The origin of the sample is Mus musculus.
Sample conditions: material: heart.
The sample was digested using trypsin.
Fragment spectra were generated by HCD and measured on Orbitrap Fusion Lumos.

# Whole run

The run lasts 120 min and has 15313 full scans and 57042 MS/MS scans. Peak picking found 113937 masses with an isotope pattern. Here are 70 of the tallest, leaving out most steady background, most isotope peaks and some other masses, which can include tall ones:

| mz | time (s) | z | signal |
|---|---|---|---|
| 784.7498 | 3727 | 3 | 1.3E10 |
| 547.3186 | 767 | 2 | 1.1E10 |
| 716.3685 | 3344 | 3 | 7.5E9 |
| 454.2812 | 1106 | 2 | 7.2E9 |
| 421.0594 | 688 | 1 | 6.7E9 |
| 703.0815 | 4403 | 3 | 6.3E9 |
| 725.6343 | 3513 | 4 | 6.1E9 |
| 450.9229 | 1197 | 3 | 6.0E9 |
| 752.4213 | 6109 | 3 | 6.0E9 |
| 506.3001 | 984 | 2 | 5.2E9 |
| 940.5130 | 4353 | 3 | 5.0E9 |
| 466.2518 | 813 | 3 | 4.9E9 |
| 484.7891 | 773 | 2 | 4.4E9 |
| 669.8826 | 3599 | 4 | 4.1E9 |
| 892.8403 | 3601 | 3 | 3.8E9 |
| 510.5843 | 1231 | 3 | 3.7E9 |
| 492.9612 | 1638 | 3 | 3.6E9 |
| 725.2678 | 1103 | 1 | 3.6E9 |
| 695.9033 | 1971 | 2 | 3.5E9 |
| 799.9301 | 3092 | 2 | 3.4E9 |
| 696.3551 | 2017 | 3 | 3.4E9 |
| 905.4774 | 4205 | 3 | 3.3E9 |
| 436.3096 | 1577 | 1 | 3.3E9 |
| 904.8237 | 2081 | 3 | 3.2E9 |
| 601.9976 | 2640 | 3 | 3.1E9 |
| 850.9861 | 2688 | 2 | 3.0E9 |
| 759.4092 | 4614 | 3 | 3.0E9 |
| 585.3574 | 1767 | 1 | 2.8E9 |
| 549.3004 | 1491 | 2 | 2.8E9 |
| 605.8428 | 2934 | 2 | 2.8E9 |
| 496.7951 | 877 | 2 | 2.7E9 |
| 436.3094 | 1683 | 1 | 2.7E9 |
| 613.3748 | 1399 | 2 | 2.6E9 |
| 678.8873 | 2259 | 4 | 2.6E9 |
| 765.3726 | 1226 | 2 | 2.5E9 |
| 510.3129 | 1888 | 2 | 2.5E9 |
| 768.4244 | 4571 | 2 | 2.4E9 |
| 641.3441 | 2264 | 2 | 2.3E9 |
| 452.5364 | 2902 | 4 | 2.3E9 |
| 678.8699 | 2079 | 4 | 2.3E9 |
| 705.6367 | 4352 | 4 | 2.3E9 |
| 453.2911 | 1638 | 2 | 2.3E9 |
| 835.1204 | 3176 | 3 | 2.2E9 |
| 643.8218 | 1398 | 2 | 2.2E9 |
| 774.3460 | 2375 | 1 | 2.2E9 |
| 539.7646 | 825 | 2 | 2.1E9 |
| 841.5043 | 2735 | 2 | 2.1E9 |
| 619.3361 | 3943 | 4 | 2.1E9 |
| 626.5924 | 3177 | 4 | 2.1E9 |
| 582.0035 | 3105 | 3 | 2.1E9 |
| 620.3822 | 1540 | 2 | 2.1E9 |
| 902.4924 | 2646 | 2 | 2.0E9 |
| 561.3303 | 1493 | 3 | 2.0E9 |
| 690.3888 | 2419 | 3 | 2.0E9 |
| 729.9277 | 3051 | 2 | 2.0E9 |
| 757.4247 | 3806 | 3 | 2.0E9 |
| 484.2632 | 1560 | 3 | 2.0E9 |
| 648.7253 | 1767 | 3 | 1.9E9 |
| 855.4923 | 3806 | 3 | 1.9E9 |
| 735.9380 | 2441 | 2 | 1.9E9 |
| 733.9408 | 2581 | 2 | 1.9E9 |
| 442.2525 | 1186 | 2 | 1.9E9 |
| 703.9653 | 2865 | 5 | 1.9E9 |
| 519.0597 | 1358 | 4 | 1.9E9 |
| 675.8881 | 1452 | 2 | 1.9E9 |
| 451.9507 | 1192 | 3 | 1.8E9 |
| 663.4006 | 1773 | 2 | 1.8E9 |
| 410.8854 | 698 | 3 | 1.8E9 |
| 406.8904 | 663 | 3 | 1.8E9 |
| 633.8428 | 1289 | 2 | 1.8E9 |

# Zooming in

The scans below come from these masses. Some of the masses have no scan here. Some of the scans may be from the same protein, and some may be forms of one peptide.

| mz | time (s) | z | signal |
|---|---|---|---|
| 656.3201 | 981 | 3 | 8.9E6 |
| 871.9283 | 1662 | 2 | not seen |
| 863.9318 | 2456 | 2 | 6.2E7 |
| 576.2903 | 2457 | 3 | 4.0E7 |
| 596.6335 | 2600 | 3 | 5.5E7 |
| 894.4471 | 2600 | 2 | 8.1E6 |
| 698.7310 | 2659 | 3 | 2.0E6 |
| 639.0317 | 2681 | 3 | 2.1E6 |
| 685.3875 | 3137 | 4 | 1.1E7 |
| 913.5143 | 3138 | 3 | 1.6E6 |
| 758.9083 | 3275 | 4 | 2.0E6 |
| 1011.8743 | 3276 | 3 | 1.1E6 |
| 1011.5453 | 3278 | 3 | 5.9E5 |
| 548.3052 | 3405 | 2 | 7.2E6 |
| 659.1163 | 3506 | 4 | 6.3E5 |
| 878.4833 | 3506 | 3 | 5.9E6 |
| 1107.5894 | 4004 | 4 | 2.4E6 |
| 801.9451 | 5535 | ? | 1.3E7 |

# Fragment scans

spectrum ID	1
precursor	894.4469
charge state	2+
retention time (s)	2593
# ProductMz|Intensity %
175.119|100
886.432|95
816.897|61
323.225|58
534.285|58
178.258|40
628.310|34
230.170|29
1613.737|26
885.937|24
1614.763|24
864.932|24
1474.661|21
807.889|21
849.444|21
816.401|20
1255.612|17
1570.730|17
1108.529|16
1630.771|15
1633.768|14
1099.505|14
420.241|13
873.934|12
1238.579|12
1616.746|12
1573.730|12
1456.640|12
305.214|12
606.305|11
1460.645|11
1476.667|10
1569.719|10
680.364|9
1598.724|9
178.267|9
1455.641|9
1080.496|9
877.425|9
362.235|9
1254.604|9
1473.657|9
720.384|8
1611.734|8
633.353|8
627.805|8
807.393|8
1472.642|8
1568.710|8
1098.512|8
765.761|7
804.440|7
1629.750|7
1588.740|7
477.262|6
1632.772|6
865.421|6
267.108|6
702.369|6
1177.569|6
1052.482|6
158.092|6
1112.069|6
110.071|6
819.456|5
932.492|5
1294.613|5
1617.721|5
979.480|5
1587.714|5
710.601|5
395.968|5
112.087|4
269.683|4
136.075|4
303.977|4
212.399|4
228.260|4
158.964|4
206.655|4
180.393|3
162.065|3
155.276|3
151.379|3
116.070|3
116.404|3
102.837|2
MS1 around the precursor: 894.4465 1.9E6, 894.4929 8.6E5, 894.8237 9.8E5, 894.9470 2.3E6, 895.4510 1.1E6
Sequence: [+304.2071]-GGDVSVC[+57.0215]EWYRR (confidence 99%)
Fragment annotation:
R-17 immonium	112.087
Y immonium	136.075
y1-17	158.092
y1	175.119
cleaved tag	305.214
b1	362.235
y3-17	477.262
b3	534.285
y9(2+)	627.805
b4	633.353
y4	680.364
b5-18	702.369
b5	720.384
b11(2+)	807.393
b6	819.456
p-17(2+)	885.937
b7	979.480
b8	1108.529
y9	1254.604
b9	1294.613

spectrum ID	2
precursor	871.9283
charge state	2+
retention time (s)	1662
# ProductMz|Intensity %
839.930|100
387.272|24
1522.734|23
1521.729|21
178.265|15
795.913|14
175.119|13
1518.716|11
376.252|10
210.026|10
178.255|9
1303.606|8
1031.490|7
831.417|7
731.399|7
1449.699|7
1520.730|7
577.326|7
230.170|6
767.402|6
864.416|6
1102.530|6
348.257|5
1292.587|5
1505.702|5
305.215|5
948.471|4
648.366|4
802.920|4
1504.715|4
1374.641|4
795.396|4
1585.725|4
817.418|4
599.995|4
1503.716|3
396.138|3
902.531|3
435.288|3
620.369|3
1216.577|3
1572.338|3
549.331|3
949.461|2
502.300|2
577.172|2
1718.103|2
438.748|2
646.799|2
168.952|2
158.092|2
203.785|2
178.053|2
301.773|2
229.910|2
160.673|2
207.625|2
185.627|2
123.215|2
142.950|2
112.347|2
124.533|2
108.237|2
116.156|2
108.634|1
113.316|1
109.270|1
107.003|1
Sequence: [+304.2071]-ASNAM[+15.9949]MSNNDLVR (confidence 98%)
Fragment annotation:
y1-17	158.092
y1	175.119
cleaved tag	305.215
a1	348.257
b1	376.252
y3	387.272
a2	435.288
y4	502.300
a3	549.331
b3	577.326
a4	620.369
b4	648.366
b5-64	731.399
a5	767.402
b5	795.396
y7	817.418
p-64(2+)	839.930
y9-64	1031.490
y10-64	1102.530
y11-64	1216.577
b10-64	1292.587
y12-64	1303.606

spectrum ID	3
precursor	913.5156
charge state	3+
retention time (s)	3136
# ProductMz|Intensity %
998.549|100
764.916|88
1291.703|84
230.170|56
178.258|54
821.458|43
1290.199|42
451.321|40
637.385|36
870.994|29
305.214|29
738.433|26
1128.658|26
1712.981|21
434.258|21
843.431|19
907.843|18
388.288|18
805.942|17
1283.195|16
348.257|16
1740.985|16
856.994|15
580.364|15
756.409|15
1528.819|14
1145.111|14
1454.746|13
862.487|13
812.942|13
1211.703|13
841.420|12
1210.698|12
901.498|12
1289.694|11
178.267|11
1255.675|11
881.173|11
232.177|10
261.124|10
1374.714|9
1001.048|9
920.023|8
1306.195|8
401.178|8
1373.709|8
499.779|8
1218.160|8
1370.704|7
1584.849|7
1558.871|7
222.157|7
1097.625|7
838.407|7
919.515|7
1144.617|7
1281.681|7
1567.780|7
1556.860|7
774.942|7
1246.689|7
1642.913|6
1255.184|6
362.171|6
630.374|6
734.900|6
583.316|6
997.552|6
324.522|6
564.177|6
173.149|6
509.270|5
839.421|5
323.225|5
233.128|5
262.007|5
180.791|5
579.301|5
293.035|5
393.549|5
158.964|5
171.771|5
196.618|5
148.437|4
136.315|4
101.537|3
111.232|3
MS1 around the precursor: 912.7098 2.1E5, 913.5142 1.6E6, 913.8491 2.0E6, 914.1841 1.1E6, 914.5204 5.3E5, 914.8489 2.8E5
Sequence: [+304.2071]-EFK[+304.2071]DREDLVPYTGEK[+304.2071] (confidence 99%)
Fragment annotation:
internal-PY-28	233.128
internal-PY	261.124
cleaved tag	305.214
internal-PYT	362.171
internal-DRE	401.178
b1	434.258
y1	451.321
y6(2+)	499.779
y2	580.364
y3	637.385
y4	738.433
b7-17(2+)	756.409
b7(2+)	764.916
y11(2+)	805.942
b8-17(2+)	812.942
b8(2+)	821.458
b9-17(2+)	862.487
b9(2+)	870.994
y5	901.498
p-17(3+)	907.843
b10(2+)	919.515
b10(2+) M+1	920.023
y6	998.549
b11(2+)	1001.048
y7	1097.625
b4	1128.658
b14(2+)	1144.617
b14(2+) M+1	1145.111
y8	1210.698
y8 M+1	1211.703
b7	1528.819
a9	1712.981
b9	1740.985

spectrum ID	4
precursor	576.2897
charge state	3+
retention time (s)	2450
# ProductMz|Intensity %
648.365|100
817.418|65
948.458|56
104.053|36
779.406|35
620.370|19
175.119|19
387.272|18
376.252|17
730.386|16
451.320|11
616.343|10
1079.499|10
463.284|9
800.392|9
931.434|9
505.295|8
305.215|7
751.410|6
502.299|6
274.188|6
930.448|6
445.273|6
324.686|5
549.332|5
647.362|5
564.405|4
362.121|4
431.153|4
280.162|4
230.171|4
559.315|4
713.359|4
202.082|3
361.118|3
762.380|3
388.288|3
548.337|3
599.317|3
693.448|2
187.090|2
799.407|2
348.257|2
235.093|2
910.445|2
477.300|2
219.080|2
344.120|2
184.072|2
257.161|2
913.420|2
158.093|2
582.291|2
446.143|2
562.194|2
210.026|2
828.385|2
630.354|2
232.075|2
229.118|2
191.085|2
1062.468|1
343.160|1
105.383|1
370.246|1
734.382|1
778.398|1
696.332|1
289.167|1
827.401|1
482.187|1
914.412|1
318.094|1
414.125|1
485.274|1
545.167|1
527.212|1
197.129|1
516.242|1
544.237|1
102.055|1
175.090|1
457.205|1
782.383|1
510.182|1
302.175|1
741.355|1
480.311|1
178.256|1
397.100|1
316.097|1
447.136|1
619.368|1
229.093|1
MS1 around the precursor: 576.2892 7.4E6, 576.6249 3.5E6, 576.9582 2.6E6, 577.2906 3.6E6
Compared with scan 2, the neutral mass is about 15.99 Da lighter. Recurring here: that scan's b1, b4, y1, y3, y4 and y7. Shifted by that mass: scan 2's b5 to 779.406.
Sequence: [+304.2071]-ASNAMMSNNDLVR (confidence 99%)
Fragment annotation:
M immonium	104.053
y1-17	158.093
y1	175.119
internal-SN-18	184.072
internal-MS-28	191.085
internal-SN	202.082
internal-MS	219.080
internal-NN	229.093
internal-DL	229.118
y2-17	257.161
y2	274.188
cleaved tag	305.215
internal-NDL	343.160
internal-NND	344.120
a1	348.257
y3-17	370.246
b1	376.252
y3	387.272
internal-SNND	431.153
b2-18	445.273
internal-NNDL	457.205
b2	463.284
y4-17	485.274
y4	502.299
a3	549.332
b3-18	559.315
y5-17	599.317
y5	616.343
a4	620.370
b4-18	630.354
b4	648.365
y6-17	713.359
y6	730.386
a5	751.410
b5-17	762.380
b5	779.406
y7-18	799.407
y7-17	800.392
y7	817.418
b6	910.445
y8-18	930.448
y8-17	931.434
y8	948.458
y9-17	1062.468
y9	1079.499

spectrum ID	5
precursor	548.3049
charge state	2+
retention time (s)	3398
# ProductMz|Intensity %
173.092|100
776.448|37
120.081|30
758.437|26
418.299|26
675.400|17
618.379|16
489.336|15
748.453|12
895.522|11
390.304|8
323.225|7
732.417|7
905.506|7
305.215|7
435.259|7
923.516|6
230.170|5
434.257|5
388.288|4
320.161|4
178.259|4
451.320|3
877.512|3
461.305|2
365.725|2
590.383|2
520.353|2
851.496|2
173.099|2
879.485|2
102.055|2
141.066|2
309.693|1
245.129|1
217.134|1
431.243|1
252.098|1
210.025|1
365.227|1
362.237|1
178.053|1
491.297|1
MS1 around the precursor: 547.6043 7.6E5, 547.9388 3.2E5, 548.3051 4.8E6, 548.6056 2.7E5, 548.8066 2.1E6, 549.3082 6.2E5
Sequence: [+304.2071]-IAEGTFPG (confidence 99%)
Fragment annotation:
E immonium	102.055
F immonium	120.081
y2	173.092
internal-FP-28	217.134
internal-FP	245.129
cleaved tag	305.215
y3	320.161
a1	390.304
b1	418.299
b2	489.336
a3	590.383
b3	618.379
b4	675.400
a5	748.453
b5-18	758.437
b5	776.448
a6	895.522
b6-18	905.506
b6	923.516

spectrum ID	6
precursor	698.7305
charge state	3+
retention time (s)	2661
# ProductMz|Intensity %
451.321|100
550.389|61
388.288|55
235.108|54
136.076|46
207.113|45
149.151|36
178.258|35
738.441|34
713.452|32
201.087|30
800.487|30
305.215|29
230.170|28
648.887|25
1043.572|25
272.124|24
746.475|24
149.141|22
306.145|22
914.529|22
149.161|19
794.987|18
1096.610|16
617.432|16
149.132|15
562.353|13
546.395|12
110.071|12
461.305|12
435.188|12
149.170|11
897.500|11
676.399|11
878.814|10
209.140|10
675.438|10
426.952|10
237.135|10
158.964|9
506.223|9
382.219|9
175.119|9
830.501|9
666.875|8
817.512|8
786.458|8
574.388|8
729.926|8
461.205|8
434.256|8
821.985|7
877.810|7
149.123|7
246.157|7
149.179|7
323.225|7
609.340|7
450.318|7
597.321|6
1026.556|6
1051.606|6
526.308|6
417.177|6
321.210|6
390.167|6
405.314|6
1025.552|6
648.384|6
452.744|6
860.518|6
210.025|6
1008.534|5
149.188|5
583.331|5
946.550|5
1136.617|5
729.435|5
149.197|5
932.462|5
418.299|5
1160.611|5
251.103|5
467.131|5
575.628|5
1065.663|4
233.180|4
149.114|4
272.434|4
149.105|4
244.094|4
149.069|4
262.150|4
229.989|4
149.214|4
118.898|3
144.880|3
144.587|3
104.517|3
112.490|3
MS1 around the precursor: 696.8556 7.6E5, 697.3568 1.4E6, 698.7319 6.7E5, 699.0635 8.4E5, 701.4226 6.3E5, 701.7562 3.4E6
Sequence: AYAEALK[+304.2071]ENSYVK[+304.2071] (confidence 99%)
Fragment annotation:
Y immonium	136.076
internal-AE	201.087
a2	207.113
b2	235.108
internal-EN	244.094
internal-SY	251.103
internal-AEA	272.124
cleaved tag	305.215
b3	306.145
b4-18	417.177
b4	435.188
y1	451.321
b5	506.223
b7(2+)	526.308
internal-LK[+304.2071]	546.395
y2	550.389
internal-K[+304.2071]E	562.353
internal-ALK[+304.2071]	617.432
internal-LK[+304.2071]E	675.438
internal-K[+304.2071]EN	676.399
y3	713.452
y7-18(2+)	729.435
y7-17(2+)	729.926
y7(2+)	738.441
internal-EALK[+304.2071]	746.475
y8(2+)	794.987
y4	800.487
y9-17(2+)	821.985
y9(2+)	830.501
y5-17	897.500
y5	914.529
y6-18	1025.552
y6-18 M+1	1026.556
y6	1043.572
b7	1051.606

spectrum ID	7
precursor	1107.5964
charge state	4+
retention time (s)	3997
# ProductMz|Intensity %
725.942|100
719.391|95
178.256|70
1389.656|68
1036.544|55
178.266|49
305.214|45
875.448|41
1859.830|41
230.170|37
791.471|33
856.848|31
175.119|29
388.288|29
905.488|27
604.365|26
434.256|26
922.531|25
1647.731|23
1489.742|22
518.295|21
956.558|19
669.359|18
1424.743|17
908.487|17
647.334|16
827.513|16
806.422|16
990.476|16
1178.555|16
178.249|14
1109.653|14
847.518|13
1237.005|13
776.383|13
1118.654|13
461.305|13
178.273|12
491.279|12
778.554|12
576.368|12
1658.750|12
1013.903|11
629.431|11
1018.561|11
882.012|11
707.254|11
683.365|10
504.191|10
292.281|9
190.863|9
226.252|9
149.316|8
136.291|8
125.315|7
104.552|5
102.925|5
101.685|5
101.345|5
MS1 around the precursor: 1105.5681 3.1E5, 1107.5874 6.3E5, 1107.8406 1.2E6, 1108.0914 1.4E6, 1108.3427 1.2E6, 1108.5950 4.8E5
Sequence: [+304.2071]-EGLN[+0.9840]SVIK[+304.2071]PTQYK[+304.2071]PVPDEEPNSTDVEETLER (confidence 90%)
Fragment annotation:
y1	175.119
cleaved tag	305.214
b1	434.256
b2	491.279
y4	518.295
a3	576.368
b3	604.365
internal-K[+304.2071]PV	629.431
y5	647.334
b4	719.391
b8(2+)	725.942
y6	776.383
b13(3+)	791.471
b5	806.422
b15(3+)	856.848
y7	875.448
b6	905.488
internal-PTQYK[+304.2071]	922.531
y8	990.476
b7	1018.561
y10	1178.555
y27(3+)	1237.005
y12	1389.656
y14	1647.731
y16	1859.830

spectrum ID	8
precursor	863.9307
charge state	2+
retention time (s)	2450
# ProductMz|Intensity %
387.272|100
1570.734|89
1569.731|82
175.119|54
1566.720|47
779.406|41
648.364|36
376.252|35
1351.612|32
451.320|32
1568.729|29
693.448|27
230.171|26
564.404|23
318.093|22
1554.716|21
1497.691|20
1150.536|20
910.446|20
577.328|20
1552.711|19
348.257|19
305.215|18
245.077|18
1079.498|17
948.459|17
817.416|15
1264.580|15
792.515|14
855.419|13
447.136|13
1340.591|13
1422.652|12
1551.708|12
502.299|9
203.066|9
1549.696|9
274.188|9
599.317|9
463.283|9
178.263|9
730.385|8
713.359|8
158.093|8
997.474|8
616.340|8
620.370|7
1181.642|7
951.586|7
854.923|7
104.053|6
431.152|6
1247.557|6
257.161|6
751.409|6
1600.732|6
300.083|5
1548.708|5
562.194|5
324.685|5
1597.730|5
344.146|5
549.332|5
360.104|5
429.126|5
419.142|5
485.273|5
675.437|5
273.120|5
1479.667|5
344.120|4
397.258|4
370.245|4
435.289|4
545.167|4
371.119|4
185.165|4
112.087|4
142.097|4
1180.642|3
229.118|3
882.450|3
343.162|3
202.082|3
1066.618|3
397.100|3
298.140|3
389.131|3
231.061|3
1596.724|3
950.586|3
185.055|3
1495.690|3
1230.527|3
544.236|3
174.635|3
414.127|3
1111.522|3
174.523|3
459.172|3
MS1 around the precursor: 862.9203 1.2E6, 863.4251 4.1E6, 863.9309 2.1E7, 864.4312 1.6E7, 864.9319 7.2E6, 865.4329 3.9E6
The same neutral mass as scan 4, at another charge and at about the same time. Recurring here: that scan's y2, y3, y4, y5, y6, y7, y8 and y9.
Sequence: [+304.2071]-ASNAMMSNNDLVR (confidence 99%)
Fragment annotation:
M immonium	104.053
R-17 immonium	112.087
y1-17	158.093
y1	175.119
internal-SN	202.082
internal-DL	229.118
y2-17	257.161
internal-SNA	273.120
y2	274.188
cleaved tag	305.215
internal-NDL	343.162
internal-NND	344.120
a1	348.257
y3-17	370.245
b1	376.252
y3	387.272
internal-SNND	431.152
a2	435.289
b2	463.283
y4-17	485.273
y4	502.299
a3	549.332
b3	577.328
y5-17	599.317
y5	616.340
a4	620.370
b4	648.364
y6-17	713.359
y6	730.385
a5	751.409
b5	779.406
y7	817.416
p-18(2+)	854.923
p-17(2+)	855.419
a6	882.450
b6	910.446
y8	948.459
b7	997.474
y9	1079.498
b8	1111.522
y10	1150.536
y11-17	1247.557
y11	1264.580
b10	1340.591
y12	1351.612

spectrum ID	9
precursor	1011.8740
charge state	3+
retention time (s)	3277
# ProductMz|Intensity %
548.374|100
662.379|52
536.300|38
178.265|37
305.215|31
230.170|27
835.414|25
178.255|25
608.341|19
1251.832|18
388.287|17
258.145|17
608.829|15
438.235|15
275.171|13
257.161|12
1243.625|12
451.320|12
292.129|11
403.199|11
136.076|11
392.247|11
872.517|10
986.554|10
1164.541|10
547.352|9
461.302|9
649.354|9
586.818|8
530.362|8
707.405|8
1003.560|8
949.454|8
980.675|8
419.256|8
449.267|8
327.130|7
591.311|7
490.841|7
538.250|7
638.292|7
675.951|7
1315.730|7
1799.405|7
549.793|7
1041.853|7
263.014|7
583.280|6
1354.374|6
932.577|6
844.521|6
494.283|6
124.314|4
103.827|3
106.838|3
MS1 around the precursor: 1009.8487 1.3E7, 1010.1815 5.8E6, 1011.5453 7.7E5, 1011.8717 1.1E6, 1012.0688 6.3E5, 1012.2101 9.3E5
Sequence: [+304.2071]-SGSPSDNSGAEEMEVSLAK[+304.2071]PK[+304.2071] selected as M+1 (confidence 99%)
Fragment annotation:
cleaved tag	305.215
b1	392.247
b2	449.267
y1	451.320
y3(2+)	490.841
y2-18	530.362
b3	536.300
y2	548.374
y7(2+)	675.951
b6	835.414
b7	949.454
y3	980.675
b10	1164.541
y6	1251.832

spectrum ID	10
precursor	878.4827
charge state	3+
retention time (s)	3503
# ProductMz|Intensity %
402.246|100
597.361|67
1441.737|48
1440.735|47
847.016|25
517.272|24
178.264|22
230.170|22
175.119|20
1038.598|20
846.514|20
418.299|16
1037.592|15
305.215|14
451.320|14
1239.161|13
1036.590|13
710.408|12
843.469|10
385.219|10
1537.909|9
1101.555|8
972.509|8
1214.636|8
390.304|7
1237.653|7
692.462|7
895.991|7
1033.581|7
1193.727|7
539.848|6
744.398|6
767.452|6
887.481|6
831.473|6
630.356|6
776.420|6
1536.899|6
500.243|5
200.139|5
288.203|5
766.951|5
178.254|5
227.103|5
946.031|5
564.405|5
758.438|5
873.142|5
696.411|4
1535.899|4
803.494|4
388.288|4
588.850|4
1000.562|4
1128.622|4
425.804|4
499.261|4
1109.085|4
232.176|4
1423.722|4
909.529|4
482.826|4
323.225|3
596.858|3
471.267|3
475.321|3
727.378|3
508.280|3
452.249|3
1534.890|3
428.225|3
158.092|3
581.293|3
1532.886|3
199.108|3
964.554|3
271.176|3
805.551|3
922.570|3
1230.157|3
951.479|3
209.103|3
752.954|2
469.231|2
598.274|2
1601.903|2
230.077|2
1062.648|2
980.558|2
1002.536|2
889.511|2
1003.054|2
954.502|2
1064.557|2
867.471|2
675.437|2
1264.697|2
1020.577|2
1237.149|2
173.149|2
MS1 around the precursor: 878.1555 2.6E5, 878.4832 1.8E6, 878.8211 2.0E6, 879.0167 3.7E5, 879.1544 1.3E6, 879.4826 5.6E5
Sequence: [+304.2071]-IK[+304.2071]NNDPELEEVNLN[+0.9840]NIR (confidence 99%)
Fragment annotation:
y1-17	158.092
y1	175.119
internal-PE-28	199.108
internal-PE	227.103
internal-ND	230.077
y2-17	271.176
y2	288.203
cleaved tag	305.215
y3-17	385.219
a1	390.304
y3	402.246
b1	418.299
b2(2+)	425.804
internal-PELE	469.231
b3(2+)	482.826
y4-18	499.261
y4-17	500.243
y4	517.272
b4(2+)	539.848
b5-17(2+)	588.850
b5(2+)	597.361
internal-PELEE	598.274
y5	630.356
b7(2+)	710.408
y6-17	727.378
y6	744.398
b8-17(2+)	758.438
b8(2+)	766.951
b8(2+) M+1	767.452
internal-K[+304.2071]NND	776.420
b9(2+)	831.473
y7	843.469
b10-17(2+)	887.481
b10(2+)	895.991
y8-18	954.502
y8	972.509
y9	1101.555
y10	1214.636
b16(2+)	1230.157
y12	1440.735
y12 M+1	1441.737
b8	1532.886

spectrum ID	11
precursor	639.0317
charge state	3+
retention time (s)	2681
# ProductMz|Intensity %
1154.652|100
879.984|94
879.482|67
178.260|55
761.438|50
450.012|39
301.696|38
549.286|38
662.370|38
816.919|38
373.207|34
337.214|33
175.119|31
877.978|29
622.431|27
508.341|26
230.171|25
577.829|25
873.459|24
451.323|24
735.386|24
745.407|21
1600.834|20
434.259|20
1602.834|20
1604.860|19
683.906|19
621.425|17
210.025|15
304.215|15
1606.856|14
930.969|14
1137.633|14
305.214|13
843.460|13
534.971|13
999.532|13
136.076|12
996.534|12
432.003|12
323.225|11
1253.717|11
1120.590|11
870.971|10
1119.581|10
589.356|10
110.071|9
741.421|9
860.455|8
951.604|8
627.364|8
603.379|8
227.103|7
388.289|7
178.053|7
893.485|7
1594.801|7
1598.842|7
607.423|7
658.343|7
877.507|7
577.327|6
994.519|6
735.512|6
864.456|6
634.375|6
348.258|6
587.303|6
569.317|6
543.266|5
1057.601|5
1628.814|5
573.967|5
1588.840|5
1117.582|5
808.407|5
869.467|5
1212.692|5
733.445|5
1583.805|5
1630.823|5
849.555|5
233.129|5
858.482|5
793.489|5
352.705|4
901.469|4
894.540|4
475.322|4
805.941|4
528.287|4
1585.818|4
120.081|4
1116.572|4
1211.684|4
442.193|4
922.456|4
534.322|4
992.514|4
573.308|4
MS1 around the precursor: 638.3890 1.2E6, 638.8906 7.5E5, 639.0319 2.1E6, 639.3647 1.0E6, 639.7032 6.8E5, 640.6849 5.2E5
Sequence: [+304.2071]-EDLVPYTGEK[+304.2071]R (confidence 99%)
Fragment annotation:
Y immonium	136.076
y1	175.119
y2(2+)	304.215
cleaved tag	305.214
b1	434.259
b2	549.286
y7-17(2+)	569.317
y7(2+)	577.829
y2	607.423
y8(2+)	627.364
a3	634.375
b3	662.370
y9(2+)	683.906
a4	733.445
y10(2+)	741.421
b4	761.438
y4	793.489
y5-17	877.507
y5	894.540
y6	1057.601
y7-17	1137.633
y7	1154.652
y8	1253.717

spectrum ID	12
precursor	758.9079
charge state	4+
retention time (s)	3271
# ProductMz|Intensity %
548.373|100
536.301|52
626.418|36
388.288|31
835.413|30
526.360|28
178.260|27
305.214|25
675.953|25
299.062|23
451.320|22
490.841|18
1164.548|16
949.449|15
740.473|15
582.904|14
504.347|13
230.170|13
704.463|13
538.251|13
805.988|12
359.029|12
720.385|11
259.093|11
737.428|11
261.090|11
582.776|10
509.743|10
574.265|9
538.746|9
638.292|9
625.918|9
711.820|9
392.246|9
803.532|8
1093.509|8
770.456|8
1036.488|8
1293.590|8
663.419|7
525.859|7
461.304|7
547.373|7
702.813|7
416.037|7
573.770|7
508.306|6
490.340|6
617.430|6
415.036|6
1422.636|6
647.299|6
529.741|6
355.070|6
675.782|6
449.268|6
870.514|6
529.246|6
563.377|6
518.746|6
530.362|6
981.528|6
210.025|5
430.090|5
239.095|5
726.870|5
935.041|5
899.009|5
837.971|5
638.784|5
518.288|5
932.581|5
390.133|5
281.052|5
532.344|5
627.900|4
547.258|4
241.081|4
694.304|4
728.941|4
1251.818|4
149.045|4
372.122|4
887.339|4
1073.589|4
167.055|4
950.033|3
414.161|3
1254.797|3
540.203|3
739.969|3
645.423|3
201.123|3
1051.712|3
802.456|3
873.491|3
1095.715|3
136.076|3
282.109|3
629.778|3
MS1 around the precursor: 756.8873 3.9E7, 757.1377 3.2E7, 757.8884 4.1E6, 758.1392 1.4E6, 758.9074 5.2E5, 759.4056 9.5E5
Sequence: [+304.2071]-SGSPSDNSGAEEMEVSLAK[+304.2071]PK[+304.2071] (confidence 99%)
Fragment annotation:
internal-SL	201.123
internal-EE-18	241.081
internal-EE	259.093
internal-EM	261.090
cleaved tag	305.214
internal-EEM-18	372.122
internal-EEM	390.133
b1	392.246
internal-PSDN	414.161
b2	449.268
y1	451.320
y3(2+)	490.841
internal-AK[+304.2071]	504.347
a3	508.306
b3-18	518.288
y4(2+)	526.360
y2-18	530.362
b3	536.301
y2	548.373
y5(2+)	582.904
internal-LAK[+304.2071]	617.430
y6(2+)	626.418
y7(2+)	675.953
internal-SLAK[+304.2071]	704.463
b5	720.385
y8(2+)	740.473
y9(2+)	805.988
b6	835.413
y10(2+)	870.514
y11(2+)	935.041
b7	949.449
b8	1036.488
y4	1051.712
b9	1093.509
b10	1164.548
y6	1251.818
b11	1293.590
b12	1422.636

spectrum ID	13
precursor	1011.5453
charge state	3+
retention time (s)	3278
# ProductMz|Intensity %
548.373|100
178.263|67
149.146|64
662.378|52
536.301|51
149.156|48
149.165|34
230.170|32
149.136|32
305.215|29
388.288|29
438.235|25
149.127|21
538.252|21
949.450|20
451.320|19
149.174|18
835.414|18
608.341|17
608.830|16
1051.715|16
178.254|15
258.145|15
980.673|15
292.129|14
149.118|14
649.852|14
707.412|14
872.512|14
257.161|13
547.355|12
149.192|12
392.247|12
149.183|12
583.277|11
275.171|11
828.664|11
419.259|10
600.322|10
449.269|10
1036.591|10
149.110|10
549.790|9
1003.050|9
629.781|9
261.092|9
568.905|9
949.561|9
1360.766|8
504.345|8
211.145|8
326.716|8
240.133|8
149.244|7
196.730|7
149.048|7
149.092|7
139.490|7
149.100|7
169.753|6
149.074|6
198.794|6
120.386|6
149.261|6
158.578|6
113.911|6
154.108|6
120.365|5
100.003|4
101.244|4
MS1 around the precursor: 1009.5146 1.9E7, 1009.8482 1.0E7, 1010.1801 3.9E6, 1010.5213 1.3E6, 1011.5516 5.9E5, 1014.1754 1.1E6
Same neutral mass as scan 12, at another charge and at about the same time. The peaks in common include scan 12's b1, b2, b3, b6, b7, y1, y2 and y4.
Sequence: [+304.2071]-SGSPSDNSGAEEMEVSLAK[+304.2071]PK[+304.2071] (confidence 90%)
Fragment annotation:
cleaved tag	305.215
b1	392.247
b2	449.269
y1	451.320
b3	536.301
y2	548.373
b6	835.414
b7	949.450
y3	980.673
y4	1051.715

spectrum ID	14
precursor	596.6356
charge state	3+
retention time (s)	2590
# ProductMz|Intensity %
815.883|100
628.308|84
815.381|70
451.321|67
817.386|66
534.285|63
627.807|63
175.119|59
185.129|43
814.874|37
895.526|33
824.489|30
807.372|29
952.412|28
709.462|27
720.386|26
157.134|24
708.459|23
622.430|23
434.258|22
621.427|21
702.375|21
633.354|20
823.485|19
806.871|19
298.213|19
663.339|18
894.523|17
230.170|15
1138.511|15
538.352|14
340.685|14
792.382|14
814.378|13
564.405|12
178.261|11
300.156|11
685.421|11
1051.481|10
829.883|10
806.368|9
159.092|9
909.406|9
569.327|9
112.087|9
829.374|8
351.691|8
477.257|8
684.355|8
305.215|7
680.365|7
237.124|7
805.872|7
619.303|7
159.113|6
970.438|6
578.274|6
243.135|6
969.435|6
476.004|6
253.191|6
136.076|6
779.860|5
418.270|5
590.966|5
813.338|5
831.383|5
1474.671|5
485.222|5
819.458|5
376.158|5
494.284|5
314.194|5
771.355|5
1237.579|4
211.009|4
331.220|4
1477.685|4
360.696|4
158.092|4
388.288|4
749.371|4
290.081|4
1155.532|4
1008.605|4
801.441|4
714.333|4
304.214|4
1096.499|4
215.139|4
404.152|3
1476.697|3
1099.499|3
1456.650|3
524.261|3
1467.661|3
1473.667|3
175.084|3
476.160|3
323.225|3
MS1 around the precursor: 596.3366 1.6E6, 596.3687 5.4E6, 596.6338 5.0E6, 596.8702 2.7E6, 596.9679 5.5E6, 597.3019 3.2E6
The same neutral mass as scan 1, in a different charge state and at about the same time. The peaks in common include scan 1's b3, b4, b5, b6, y1, y4 and y9(2+).
Sequence: [+304.2071]-GGDVSVC[+57.0215]EWYRR (confidence 99%)
Fragment annotation:
R-17 immonium	112.087
Y immonium	136.076
y1-17	158.092
W immonium	159.092
y1	175.119
cleaved tag	305.215
y2-17	314.194
y2	331.220
y4(2+)	340.685
internal-C[+57.0215]EW	476.160
y3-17	477.257
y6(2+)	485.222
y3	494.284
b3	534.285
y8(2+)	578.274
y9(2+)	627.807
y9(2+) M+1	628.308
b4	633.354
y4-17	663.339
y4	680.365
b5-18	702.375
b5	720.386
y5-17	792.382
b6-18	801.441
b6	819.458
y6-17	952.412
y6	969.435
y6 M+1	970.438
y7-17	1051.481
y8-17	1138.511
y8	1155.532
y9-17	1237.579

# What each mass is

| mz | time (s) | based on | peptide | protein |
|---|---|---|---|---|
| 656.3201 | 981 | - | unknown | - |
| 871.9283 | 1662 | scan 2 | [+304.2071]-ASNAM[+15.9949]MSNNDLVR | Tmod1 |
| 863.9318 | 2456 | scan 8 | [+304.2071]-ASNAMMSNNDLVR | Tmod1 |
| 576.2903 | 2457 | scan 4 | [+304.2071]-ASNAMMSNNDLVR | Tmod1 |
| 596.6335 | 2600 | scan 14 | [+304.2071]-GGDVSVC[+57.0215]EWYRR | Cox6b1 |
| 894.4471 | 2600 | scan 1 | [+304.2071]-GGDVSVC[+57.0215]EWYRR | Cox6b1 |
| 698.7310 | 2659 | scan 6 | AYAEALK[+304.2071]ENSYVK[+304.2071] | Tmod1 |
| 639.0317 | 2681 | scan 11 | [+304.2071]-EDLVPYTGEK[+304.2071]R | Tmod1 |
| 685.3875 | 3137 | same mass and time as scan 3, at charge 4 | [+304.2071]-EFK[+304.2071]DREDLVPYTGEK[+304.2071] | Tmod1 |
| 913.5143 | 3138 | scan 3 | [+304.2071]-EFK[+304.2071]DREDLVPYTGEK[+304.2071] | Tmod1 |
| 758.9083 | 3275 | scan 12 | [+304.2071]-SGSPSDNSGAEEMEVSLAK[+304.2071]PK[+304.2071] | Akt1 |
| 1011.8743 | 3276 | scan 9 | [+304.2071]-SGSPSDNSGAEEMEVSLAK[+304.2071]PK[+304.2071] selected as M+1 | Akt1 |
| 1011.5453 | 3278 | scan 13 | [+304.2071]-SGSPSDNSGAEEMEVSLAK[+304.2071]PK[+304.2071] | Akt1 |
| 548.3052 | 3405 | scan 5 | [+304.2071]-IAEGTFPG | Cox6b1 |
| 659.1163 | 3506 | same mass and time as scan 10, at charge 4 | [+304.2071]-IK[+304.2071]NNDPELEEVNLN[+0.9840]NIR | Tmod1 |
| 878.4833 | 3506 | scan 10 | [+304.2071]-IK[+304.2071]NNDPELEEVNLN[+0.9840]NIR | Tmod1 |
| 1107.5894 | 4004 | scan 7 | [+304.2071]-EGLN[+0.9840]SVIK[+304.2071]PTQYK[+304.2071]PVPDEEPNSTDVEETLER | Tmod1 |
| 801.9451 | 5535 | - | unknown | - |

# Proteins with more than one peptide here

- Scans 1, 5 and 14: 2 peptides of Cytochrome c oxidase subunit 6B1 (Cox6b1, P56391). These scans cover residues 48-59 and 77-84 of its 86 residues.
- Scans 2, 3, 4, 6, 7, 8, 10 and 11: 6 peptides of Tropomodulin-1 (Tmod1, P49813). These scans cover residues 77-92, 159-206, 215-227 and 328-340 of its 359 residues.